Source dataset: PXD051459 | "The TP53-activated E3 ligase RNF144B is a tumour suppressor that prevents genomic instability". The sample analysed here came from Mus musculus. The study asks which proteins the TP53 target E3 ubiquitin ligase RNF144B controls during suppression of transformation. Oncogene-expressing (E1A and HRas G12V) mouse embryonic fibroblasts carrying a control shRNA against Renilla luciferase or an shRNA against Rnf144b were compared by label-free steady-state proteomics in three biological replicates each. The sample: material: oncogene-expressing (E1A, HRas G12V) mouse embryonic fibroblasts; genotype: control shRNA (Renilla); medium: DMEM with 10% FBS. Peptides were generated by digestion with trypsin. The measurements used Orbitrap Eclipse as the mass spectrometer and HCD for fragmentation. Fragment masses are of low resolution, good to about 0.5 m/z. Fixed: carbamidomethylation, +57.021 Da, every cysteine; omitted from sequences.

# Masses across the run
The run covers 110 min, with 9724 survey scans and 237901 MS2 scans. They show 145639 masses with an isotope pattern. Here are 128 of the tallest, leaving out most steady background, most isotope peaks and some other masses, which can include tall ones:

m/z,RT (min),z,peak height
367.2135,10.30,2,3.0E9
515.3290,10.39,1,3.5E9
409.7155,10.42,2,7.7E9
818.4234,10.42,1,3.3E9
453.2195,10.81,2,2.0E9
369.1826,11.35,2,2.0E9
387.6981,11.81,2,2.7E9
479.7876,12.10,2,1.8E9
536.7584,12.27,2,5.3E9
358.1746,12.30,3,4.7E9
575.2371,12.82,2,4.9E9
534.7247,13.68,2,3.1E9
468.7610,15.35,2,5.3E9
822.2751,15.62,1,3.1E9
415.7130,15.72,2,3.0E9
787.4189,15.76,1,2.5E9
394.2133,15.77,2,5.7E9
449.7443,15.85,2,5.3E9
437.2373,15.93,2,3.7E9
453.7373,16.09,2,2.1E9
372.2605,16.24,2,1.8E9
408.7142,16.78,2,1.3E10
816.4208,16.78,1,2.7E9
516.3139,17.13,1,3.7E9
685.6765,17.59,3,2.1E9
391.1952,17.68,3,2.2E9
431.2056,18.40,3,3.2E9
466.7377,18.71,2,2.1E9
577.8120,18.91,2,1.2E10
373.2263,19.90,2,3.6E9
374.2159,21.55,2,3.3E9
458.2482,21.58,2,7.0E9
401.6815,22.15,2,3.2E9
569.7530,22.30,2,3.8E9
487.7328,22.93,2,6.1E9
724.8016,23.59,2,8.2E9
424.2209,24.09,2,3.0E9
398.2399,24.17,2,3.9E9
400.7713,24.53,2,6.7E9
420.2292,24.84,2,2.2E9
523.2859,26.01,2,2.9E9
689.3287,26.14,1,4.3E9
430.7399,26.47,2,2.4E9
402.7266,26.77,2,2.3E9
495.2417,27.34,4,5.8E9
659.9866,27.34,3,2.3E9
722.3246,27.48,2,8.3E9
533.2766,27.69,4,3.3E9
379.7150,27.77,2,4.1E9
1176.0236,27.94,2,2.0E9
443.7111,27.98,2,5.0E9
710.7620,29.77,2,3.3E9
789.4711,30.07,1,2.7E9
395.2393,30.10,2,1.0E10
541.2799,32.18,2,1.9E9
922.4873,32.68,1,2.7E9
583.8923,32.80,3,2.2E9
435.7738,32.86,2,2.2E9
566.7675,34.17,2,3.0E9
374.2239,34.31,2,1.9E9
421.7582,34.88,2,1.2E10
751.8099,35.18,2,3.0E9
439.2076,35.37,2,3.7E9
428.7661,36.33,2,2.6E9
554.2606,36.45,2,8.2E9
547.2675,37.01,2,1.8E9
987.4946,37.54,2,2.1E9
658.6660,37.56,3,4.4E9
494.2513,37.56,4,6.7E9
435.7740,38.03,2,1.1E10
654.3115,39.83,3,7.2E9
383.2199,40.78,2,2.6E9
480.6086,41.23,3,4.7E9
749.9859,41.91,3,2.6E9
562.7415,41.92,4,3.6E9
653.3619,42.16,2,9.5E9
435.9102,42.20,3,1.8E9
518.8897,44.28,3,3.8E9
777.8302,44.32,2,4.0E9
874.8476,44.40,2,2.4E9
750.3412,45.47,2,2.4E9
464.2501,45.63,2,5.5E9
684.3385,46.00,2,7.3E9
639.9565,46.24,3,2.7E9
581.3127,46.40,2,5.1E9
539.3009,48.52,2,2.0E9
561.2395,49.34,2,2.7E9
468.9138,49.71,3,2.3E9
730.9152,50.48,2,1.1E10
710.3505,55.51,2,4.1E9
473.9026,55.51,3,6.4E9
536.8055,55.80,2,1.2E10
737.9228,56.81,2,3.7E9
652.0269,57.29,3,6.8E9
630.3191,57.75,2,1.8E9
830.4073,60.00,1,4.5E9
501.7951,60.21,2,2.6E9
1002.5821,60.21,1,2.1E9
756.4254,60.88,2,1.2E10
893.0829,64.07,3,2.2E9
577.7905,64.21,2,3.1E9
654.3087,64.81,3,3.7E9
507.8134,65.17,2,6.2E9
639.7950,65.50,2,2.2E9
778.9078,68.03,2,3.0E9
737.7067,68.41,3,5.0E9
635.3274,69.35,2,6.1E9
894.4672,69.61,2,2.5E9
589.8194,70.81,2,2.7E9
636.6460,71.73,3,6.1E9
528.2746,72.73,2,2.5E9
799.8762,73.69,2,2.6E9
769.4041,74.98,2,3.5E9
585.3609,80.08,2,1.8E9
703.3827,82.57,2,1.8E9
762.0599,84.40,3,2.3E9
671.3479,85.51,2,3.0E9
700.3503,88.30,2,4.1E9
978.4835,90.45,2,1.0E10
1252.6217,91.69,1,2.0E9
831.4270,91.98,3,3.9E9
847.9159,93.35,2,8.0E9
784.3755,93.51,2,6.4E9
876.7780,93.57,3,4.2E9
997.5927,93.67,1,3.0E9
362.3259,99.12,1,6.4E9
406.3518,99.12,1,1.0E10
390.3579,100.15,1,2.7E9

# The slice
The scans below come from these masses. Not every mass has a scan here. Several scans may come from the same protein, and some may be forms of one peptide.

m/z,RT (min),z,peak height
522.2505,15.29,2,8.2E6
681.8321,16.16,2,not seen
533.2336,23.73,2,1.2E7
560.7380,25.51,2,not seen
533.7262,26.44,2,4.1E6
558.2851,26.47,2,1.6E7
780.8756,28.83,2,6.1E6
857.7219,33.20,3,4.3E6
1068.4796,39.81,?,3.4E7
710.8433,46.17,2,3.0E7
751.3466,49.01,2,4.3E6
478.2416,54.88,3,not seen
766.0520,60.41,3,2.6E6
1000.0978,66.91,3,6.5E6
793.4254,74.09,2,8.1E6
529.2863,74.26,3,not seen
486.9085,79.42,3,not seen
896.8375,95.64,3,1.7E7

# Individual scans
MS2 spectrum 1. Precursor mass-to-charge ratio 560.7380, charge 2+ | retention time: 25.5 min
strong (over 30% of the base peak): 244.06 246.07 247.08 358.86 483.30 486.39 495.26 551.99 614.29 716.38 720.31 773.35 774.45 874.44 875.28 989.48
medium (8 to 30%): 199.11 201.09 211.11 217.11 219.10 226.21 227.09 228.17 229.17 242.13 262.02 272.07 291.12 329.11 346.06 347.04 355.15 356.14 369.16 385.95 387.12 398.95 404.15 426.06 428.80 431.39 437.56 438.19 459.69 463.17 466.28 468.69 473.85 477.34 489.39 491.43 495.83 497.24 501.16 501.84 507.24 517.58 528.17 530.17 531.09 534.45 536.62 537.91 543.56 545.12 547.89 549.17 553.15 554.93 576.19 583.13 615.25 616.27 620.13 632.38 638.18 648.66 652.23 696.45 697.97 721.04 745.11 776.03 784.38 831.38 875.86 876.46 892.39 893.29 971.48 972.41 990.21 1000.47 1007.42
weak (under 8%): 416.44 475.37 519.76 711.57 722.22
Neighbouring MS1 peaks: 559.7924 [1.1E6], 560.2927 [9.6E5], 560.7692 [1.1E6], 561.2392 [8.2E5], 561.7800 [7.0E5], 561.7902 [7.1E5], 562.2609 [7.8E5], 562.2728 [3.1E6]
ID: MNTCMPNPR [secure, 99%]
Protein: Condensin-2 complex subunit H2 (Ncaph2, Q8BSP2)
Fragment annotation:
y4	483.30
y5	614.29
y6	774.45
y7	875.28
y8	989.48
y8(2+)	495.26
b2	246.07
b4	507.24
b5	638.18
y3-NH3	369.16
y4-NH3	466.28
b3-H2O	329.11
precursor-H2O(2+)	551.99
y5+i	615.25

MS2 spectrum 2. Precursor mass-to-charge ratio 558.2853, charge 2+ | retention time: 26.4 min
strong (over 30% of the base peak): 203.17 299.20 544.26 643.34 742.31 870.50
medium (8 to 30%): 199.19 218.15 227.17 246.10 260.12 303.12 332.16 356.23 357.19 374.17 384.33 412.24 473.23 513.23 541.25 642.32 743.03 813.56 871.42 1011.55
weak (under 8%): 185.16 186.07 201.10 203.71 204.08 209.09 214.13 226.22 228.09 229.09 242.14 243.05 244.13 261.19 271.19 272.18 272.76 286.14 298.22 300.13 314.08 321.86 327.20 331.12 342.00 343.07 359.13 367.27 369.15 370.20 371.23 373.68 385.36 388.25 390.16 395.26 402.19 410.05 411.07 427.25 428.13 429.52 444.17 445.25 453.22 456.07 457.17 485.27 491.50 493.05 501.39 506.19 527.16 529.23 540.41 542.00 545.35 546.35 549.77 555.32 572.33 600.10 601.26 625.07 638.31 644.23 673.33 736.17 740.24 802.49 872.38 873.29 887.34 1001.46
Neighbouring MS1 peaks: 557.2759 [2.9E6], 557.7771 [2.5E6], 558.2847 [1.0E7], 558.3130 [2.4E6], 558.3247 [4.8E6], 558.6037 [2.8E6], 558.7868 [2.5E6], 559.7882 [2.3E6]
ID: NMGAVVPQGSR [secure, 99%]
Protein: Cleavage stimulation factor subunit 2 (Cstf2, Q8BIQ5)
Fragment annotation:
y5	544.26
y6	643.34
y7	742.31
y8	813.56
y9	870.50
y10	1001.46
b2	246.10
b3	303.12
b4	374.17
b5	473.23
b6	572.33
b2-NH3	229.09
b3-NH3	286.14
b4-H2O	356.23
b6-NH3	555.32
a2	218.15
a5	445.25
y5+i	545.35
y6+i	644.23
y9+i	871.42

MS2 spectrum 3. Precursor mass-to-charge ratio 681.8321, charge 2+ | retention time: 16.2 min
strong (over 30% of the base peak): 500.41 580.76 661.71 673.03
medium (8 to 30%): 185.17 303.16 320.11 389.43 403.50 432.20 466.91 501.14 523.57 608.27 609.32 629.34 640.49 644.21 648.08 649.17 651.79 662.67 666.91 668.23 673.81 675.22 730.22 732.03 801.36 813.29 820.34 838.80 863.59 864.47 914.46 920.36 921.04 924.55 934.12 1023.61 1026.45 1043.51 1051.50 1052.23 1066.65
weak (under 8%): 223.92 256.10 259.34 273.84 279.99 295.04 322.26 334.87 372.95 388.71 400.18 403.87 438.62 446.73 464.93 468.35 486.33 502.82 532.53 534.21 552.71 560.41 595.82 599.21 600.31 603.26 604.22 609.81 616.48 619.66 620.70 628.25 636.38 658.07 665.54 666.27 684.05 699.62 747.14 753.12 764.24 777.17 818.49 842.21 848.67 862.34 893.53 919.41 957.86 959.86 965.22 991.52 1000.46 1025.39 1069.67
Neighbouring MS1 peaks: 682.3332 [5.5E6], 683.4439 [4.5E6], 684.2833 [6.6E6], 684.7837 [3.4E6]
ID: YRELATEGMHR [secure, 99%]
Protein: Leucine--tRNA ligase, cytoplasmic (Lars1, Q8BMJ2)
Fragment annotation:
y4	500.41
y5	629.34
y6	730.22
y7	801.36
y8	914.46
y9	1043.51
b2	320.11
b7	863.59
b8	920.36
b9	1051.50
y9-NH3	1026.45
b2-NH3	303.16
b3-NH3	432.20
precursor-H2O(2+)	673.03
b7+i	864.47

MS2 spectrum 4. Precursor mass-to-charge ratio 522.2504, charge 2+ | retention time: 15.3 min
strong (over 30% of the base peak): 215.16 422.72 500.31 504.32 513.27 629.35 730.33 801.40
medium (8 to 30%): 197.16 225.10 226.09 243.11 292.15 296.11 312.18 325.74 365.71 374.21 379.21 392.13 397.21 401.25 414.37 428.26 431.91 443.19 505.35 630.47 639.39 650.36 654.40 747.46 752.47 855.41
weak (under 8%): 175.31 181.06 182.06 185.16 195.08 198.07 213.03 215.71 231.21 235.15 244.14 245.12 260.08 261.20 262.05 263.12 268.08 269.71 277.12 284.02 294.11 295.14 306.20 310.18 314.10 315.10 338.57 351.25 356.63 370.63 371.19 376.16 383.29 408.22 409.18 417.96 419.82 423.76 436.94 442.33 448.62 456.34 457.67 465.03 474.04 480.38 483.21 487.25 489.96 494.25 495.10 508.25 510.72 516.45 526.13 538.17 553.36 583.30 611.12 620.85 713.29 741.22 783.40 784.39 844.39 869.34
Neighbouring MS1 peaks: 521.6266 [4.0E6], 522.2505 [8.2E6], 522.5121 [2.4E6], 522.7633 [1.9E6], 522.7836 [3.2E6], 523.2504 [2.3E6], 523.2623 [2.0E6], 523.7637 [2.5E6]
Compared with scan 3, the neutral mass is about 319.16 Da lighter. Shared peaks include scan 3's y4, y5, y6 and y7.
ID: ELATEGMHR [secure, 99%]
Protein: Leucine--tRNA ligase, cytoplasmic (Lars1, Q8BMJ2)
Fragment annotation:
y2	312.18
y3	443.19
y4	500.31
y5	629.35
y6	730.33
y6(2+)	365.71
y7	801.40
y7(2+)	401.25
b2	243.11
b3	314.10
b8	869.34
y4-NH3	483.21
y6-NH3	713.29
y7-H2O	783.40
b2-H2O	225.10
b3-H2O	296.11
b4-H2O	397.21
b6-H2O	583.30
a2	215.16
precursor-H2O(2+)	513.27
y5+i	630.47

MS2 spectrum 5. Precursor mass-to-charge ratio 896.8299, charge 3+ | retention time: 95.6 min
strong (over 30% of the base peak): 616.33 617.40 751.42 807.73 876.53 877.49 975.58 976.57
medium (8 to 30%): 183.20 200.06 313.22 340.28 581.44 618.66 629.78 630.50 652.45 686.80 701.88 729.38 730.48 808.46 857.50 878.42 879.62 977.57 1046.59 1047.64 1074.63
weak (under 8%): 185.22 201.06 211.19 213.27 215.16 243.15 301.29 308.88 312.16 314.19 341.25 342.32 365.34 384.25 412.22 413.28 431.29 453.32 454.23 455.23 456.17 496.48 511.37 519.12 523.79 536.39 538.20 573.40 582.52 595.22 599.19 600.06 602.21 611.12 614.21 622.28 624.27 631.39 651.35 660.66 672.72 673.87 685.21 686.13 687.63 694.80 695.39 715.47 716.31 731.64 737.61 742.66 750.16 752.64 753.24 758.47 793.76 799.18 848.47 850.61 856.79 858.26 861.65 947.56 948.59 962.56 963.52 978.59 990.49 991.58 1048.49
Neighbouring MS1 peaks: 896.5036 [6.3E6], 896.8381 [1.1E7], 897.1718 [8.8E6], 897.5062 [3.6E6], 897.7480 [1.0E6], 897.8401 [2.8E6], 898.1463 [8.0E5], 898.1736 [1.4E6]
ID: unknown

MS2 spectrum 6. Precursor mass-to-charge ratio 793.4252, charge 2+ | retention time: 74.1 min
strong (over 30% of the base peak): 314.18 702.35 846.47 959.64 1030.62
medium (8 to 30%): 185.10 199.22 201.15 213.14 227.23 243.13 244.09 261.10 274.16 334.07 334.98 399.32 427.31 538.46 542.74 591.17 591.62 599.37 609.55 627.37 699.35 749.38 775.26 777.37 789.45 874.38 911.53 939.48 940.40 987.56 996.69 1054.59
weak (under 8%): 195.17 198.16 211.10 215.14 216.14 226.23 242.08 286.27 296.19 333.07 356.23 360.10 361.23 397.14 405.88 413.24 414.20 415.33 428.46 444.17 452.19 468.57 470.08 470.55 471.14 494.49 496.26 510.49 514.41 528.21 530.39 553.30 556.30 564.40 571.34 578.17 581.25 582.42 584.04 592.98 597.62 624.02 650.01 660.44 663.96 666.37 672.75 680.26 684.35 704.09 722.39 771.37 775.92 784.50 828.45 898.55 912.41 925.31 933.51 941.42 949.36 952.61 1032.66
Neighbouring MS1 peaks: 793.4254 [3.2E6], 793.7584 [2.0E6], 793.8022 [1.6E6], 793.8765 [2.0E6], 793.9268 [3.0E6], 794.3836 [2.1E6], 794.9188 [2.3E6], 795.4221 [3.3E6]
ID: TVLLEALGSPSEDVR [secure, 99%]
Protein: Cullin-associated NEDD8-dissociated protein 2 (Cand2, Q6ZQ73)
Fragment annotation:
y2	274.16
y6	702.35
y7	789.45
y8	846.47
y9	959.64
y10	1030.62
b2	201.15
b3	314.18
b4	427.31
b5	556.30
b6	627.37
y7-H2O	771.37
y8-H2O	828.45
b3-H2O	296.19
b5-H2O	538.46
b7-H2O	722.39
a3	286.27
a4	399.32
a6	599.37
b4+i	428.46

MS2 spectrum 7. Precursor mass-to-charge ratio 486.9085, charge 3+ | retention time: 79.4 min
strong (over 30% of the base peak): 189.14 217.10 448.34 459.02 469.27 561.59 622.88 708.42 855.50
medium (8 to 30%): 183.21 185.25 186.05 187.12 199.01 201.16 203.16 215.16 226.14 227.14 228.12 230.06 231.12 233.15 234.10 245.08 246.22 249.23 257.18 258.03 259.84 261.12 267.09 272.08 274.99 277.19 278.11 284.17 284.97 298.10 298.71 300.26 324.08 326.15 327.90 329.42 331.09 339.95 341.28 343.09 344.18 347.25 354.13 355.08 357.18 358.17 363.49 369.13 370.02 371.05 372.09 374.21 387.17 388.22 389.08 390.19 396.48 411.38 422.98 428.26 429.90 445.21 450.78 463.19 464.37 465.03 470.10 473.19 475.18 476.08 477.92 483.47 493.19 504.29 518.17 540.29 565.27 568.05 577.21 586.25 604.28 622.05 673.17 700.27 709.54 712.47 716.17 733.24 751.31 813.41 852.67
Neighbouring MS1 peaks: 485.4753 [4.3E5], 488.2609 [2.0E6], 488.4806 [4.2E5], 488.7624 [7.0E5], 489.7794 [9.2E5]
ID: DTN(deam)GSQFFITTVK [probable, 90%]; else DTNGSQ(deam)FFITTVK [outside chance, 5%]
Positional isomers that this scan does not fully resolve.
Protein: Peptidyl-prolyl cis-trans isomerase B (Ppib, P24369)
Fragment annotation for the first candidate:
y2	246.22
y3	347.25
y4	448.34
y6	708.42
y7	855.50
y7(2+)	428.26
y11(2+)	622.05
b2	217.10
b6	604.28
b7	751.31
a2	189.14
y6+i	709.54

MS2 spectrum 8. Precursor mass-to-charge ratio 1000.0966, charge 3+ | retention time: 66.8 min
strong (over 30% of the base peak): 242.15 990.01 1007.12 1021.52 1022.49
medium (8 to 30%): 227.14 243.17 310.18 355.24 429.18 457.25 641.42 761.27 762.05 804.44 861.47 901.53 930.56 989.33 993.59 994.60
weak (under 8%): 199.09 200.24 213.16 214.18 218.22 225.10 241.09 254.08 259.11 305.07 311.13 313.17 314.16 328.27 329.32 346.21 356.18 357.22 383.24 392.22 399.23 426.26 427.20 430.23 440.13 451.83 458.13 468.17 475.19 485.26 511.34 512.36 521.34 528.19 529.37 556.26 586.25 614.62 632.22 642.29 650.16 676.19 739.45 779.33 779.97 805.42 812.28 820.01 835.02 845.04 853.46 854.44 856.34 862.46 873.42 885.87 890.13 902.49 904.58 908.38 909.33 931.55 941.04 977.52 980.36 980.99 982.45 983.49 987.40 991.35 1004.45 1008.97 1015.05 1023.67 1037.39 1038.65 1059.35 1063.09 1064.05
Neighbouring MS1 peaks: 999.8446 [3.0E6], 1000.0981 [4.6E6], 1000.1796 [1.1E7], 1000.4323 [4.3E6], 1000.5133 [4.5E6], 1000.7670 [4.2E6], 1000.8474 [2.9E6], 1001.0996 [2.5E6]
ID: REIELYGCPPDFPEEEEEEEESSAK [secure, 99%]
Protein: Leucine--tRNA ligase, cytoplasmic (Lars1, Q8BMJ2)
Fragment annotation:
y2	218.22
y4	392.22
y5	521.34
y7	779.33
y8	908.38
y17(2+)	989.33
b3	399.23
b5	641.42
b6	804.44
b7	861.47
b8	1021.52
a8	993.59
y13(2+) or y7-H2O	761.27
b5+i	642.29
b7+i	862.46
y8+i	909.33
b8+i	1022.49

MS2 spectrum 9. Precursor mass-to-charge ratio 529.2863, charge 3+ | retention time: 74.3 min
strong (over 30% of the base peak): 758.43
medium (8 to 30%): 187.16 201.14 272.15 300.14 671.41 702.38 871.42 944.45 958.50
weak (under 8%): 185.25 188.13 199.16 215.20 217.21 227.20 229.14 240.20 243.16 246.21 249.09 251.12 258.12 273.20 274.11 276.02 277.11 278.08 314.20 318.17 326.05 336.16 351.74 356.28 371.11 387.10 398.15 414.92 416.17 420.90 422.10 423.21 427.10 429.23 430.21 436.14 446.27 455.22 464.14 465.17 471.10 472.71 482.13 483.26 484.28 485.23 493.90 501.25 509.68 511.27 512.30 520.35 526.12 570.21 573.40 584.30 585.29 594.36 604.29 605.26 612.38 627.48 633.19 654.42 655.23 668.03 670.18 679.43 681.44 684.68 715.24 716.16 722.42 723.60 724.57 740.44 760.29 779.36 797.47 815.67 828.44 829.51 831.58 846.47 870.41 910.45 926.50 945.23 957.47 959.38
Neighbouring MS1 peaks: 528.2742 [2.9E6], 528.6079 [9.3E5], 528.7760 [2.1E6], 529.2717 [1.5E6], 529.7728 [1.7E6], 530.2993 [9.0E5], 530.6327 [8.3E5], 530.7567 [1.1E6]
The same neutral mass as scan 6, at another charge and at about the same time. The peaks in common include that scan's b2, b3, b6, y2, y6 and y8.
ID: TVLLEALGSPSEDVR [probable, 90%]
Protein: Cullin-associated NEDD8-dissociated protein 2 (Cand2, Q6ZQ73)
Fragment annotation:
y2	274.11
y5	605.26
y6	702.38
y8	846.47
b2	201.14
b3	314.20
b6	627.48
b7	740.44
b8	797.47

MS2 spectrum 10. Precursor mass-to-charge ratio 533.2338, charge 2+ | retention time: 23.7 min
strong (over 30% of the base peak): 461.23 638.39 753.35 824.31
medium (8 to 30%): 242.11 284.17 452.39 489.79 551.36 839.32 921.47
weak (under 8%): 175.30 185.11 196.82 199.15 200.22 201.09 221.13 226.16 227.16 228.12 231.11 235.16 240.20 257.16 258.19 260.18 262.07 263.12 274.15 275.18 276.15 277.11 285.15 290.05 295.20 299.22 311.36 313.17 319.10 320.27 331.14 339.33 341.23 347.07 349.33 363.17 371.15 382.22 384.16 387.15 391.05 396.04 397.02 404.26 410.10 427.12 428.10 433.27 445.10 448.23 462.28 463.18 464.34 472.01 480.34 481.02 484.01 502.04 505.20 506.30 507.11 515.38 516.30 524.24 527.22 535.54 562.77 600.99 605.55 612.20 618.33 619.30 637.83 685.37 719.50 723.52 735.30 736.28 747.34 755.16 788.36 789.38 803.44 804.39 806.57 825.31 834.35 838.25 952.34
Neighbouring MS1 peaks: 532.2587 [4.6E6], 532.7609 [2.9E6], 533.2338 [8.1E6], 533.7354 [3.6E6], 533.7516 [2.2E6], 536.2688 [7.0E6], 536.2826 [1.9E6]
ID: SGPADSFNDR [secure, 99%]
Protein: Leucine--tRNA ligase, cytoplasmic (Lars1, Q8BMJ2)
Fragment annotation:
y1	175.30
y2	290.05
y3	404.26
y4	551.36
y5	638.39
y6	753.35
y7	824.31
y8	921.47
y8(2+)	461.23
y9(2+)	489.79
b3	242.11
b4	313.17
b6	515.38
y3-NH3	387.15
y6-H2O	735.30
y8-H2O(2+)	452.39
b4-H2O	295.20
precursor-H2O(2+)	524.24
y6-H2O+i	736.28
y7+i	825.31

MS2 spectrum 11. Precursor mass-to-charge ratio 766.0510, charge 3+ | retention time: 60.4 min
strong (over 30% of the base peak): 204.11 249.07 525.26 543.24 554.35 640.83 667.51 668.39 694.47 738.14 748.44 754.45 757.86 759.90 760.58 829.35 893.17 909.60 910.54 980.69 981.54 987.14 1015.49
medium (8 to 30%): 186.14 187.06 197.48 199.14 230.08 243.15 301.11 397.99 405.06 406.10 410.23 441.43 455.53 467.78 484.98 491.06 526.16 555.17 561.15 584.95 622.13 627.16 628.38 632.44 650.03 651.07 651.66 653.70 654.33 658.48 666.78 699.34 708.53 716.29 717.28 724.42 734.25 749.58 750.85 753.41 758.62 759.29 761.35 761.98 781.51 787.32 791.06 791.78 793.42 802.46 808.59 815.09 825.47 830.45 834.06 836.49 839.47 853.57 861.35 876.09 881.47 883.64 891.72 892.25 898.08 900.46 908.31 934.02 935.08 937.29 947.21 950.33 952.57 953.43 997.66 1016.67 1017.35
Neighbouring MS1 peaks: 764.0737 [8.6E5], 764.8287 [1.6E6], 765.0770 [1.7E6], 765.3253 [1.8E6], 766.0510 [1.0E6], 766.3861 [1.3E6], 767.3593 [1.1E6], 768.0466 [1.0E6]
ID: RGGGLLIGGQAWNWASQHGSDK as its M+1 isotope [secure, 99%]
Protein: TRPM8 channel-associated factor 2 (Tcaf2, Q921K8)
Fragment annotation:
y4	406.10
y5	543.24
y8	829.35
y9	1015.49
y11(2+)	658.48
y13(2+)	757.86
y15(2+)	815.09
b6	554.35
b7	667.51
b8	724.42
b9	781.51
b10	909.60
b10(2+)	455.53
b11	980.69
b11(2+)	491.06
b13(2+)	640.83
a2	186.14
a3	243.15
precursor-H2O(3+)	759.90
b6+i	555.17
y8+i	830.45
b11+i	981.54
y9+i	1016.67

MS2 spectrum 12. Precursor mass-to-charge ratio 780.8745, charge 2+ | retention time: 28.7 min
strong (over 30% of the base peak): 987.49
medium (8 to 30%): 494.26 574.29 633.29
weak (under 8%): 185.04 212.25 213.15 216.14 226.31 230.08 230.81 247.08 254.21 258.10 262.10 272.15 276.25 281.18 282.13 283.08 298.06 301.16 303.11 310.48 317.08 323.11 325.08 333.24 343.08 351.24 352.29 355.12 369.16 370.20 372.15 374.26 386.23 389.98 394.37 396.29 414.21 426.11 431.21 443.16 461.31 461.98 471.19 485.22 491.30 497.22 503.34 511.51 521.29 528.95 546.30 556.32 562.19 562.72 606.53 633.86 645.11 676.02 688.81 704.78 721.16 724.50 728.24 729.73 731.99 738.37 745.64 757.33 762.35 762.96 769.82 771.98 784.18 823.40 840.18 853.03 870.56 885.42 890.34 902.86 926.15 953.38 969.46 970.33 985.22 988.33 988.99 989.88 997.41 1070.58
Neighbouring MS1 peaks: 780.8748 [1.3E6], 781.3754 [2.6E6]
ID: ALSAACPQEAAGTASR [secure, 99%]
Protein: Cullin-associated NEDD8-dissociated protein 2 (Cand2, Q6ZQ73)
Fragment annotation:
y5	491.30
y6	562.19
y7	633.29
y8	762.35
y9	890.34
y10	987.49
y10(2+)	494.26
y14(2+)	688.81
b2	185.04
b3	272.15
b4	343.08
b5	414.21
b6	574.29
y10-H2O	969.46
b3-H2O	254.21
b4-H2O	325.08
b5-H2O	396.29
b6-H2O	556.32
a5	386.23
a6	546.30
y10-H2O+i	970.33
y10+i	988.33

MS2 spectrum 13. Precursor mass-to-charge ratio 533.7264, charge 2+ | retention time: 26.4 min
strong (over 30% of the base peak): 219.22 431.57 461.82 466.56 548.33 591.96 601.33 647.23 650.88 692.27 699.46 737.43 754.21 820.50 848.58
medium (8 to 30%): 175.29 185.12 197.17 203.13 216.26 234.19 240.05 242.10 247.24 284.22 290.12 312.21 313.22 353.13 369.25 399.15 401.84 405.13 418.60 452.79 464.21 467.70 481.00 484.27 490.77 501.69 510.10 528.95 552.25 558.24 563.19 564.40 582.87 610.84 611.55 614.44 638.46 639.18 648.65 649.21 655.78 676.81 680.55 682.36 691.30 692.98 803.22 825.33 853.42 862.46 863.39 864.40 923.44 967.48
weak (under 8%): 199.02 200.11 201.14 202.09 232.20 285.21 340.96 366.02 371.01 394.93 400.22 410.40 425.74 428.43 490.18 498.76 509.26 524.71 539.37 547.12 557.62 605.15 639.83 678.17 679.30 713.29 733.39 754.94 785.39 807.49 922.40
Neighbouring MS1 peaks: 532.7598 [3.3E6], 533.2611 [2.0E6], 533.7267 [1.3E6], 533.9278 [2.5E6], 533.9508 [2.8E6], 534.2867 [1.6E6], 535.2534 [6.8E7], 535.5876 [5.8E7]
Relative to scan 10, the neutral mass is about 0.99 Da heavier. Shared peaks include that scan's b3, y2 and y9(2+).
ID: SGPADSFN(deam)DR [secure, 98%]
Protein: Leucine--tRNA ligase, cytoplasmic (Lars1, Q8BMJ2)
Fragment annotation:
y2	290.12
y3	405.13
y4	552.25
y5	639.18
y6	754.21
y7	825.33
y8	922.40
y8(2+)	461.82
y9(2+)	490.18
b3	242.10
precursor-H2O(2+)	524.71

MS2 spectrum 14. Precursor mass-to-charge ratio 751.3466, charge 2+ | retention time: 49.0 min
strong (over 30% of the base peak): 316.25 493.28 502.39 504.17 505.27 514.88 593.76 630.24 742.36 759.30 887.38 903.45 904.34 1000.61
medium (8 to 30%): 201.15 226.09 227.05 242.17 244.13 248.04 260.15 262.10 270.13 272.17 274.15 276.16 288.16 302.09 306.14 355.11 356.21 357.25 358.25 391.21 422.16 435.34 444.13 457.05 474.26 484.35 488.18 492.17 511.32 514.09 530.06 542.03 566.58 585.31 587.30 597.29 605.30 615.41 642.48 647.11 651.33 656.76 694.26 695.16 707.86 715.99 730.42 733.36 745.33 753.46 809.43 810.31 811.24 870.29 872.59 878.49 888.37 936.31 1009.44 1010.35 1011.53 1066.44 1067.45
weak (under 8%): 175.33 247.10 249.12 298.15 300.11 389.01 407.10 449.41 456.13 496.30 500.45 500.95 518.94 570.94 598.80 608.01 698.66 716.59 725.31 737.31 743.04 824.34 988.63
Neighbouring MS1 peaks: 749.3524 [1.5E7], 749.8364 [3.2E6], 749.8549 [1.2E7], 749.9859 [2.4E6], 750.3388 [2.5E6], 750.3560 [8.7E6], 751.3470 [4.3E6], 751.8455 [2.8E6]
ID: SLDWLQEHACSR [secure, 99%]
Protein: Leucine--tRNA ligase, cytoplasmic (Lars1, Q8BMJ2)
Fragment annotation:
y1	175.33
y2	262.10
y3	422.16
y4	493.28
y5	630.24
y6	759.30
y7	887.38
y8	1000.61
y8(2+)	500.95
y9(2+)	593.76
y10(2+)	651.33
y11(2+)	707.86
b2	201.15
b3	316.25
b4	502.39
b5	615.41
b7	872.59
b8	1009.44
b8(2+)	505.27
y2-H2O	244.13
b3-H2O	298.15
b4-H2O	484.35
b5-H2O	597.29
b6-H2O	725.31
a3	288.16
a4	474.26
a5	587.30
precursor-H2O(2+)	742.36
y7+i	888.37
b8+i	1010.35

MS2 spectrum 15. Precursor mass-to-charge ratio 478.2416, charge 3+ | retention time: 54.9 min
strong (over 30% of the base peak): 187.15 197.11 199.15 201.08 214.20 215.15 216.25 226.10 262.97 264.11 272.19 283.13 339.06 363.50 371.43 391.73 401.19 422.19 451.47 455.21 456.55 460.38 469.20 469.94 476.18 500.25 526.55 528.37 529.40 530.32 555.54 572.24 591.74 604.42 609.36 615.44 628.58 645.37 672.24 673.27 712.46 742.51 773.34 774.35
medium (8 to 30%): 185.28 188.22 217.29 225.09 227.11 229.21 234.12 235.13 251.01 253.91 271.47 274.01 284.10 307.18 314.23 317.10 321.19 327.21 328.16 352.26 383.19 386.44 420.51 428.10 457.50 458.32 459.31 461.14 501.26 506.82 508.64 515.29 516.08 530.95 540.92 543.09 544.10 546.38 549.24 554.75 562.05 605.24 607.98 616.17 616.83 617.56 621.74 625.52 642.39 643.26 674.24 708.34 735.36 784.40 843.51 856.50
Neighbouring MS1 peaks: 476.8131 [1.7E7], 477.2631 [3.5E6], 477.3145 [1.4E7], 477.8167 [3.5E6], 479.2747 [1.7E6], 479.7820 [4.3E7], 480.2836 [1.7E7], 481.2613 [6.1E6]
ID: GGTLMTVTGDVEPR [secure, 99%]
Protein: Cleavage stimulation factor subunit 2 (Cstf2, Q8BIQ5)
Fragment annotation:
y2	272.19
y3	401.19
y4	500.25
y6	672.24
y7	773.34
y11(2+)	609.36
y3-H2O	383.19
y6+i	673.27
y7+i	774.35

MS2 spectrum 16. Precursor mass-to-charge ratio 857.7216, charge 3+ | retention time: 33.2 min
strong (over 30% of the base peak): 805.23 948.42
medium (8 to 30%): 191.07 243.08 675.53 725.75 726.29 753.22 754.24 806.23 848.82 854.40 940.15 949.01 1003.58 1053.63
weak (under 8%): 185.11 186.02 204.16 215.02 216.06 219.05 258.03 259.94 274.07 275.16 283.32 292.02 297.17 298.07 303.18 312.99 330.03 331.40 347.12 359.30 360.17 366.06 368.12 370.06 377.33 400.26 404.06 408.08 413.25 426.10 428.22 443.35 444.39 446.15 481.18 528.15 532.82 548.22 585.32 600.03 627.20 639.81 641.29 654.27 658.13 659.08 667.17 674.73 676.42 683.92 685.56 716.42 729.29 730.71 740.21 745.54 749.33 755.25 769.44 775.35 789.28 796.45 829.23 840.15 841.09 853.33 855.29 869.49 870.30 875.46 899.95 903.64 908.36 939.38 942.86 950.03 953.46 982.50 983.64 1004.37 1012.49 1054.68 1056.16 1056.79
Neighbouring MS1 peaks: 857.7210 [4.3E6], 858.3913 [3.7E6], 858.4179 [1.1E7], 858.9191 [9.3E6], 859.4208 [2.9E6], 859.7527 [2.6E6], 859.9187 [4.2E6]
ID: SMQGGSQPGGFSPGQSQVTPQDHEK [secure, 99%]
Protein: Cleavage stimulation factor subunit 2 (Cstf2, Q8BIQ5)
Fragment annotation:
y3	413.25
y4	528.15
y6	753.22
y7	854.40
y8	953.46
y13(2+)	725.75
y18(2+)	948.42
y19(3+)	675.53
b2	219.05
b3	347.12
b4	404.06
b6	548.22
y19-H2O(2+)	1003.58
a2	191.07
y6+i	754.24
y7+i	855.29

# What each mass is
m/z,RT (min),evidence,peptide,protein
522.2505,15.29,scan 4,ELATEGMHR,Lars1
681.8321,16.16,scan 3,YRELATEGMHR,Lars1
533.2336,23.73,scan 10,SGPADSFNDR,Lars1
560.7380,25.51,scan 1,MNTCMPNPR,Ncaph2
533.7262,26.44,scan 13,SGPADSFN(deam)DR,Lars1
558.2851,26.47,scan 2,NMGAVVPQGSR,Cstf2
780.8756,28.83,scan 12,ALSAACPQEAAGTASR,Cand2
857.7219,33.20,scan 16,SMQGGSQPGGFSPGQSQVTPQDHEK,Cstf2
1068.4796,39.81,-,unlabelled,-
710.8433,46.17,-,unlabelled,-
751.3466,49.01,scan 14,SLDWLQEHACSR,Lars1
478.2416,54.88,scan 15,GGTLMTVTGDVEPR,Cstf2
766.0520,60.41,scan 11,RGGGLLIGGQAWNWASQHGSDK as its M+1 isotope,Tcaf2
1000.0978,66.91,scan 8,REIELYGCPPDFPEEEEEEEESSAK,Lars1
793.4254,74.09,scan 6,TVLLEALGSPSEDVR,Cand2
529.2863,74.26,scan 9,TVLLEALGSPSEDVR,Cand2
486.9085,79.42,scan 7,DTN(deam)GSQFFITTVK (site uncertain),Ppib
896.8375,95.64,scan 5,unlabelled,-

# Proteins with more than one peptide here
- Scans 2, 15 and 16: 3 peptides of Cleavage stimulation factor subunit 2 (Cstf2, Q8BIQ5). These scans cover residues 331-344, 492-502 and 516-540 of its 580 residues.
- Scans 3, 4, 8, 10, 13 and 14: 5 peptides of Leucine--tRNA ligase, cytoplasmic (Lars1, Q8BMJ2). These scans cover residues 108-132, 566-577, 788-797 and 837-847 of its 1178 residues.
- Scans 6, 9 and 12: 2 peptides of Cullin-associated NEDD8-dissociated protein 2 (Cand2, Q6ZQ73). These scans cover residues 809-824 and 863-877 of its 1235 residues.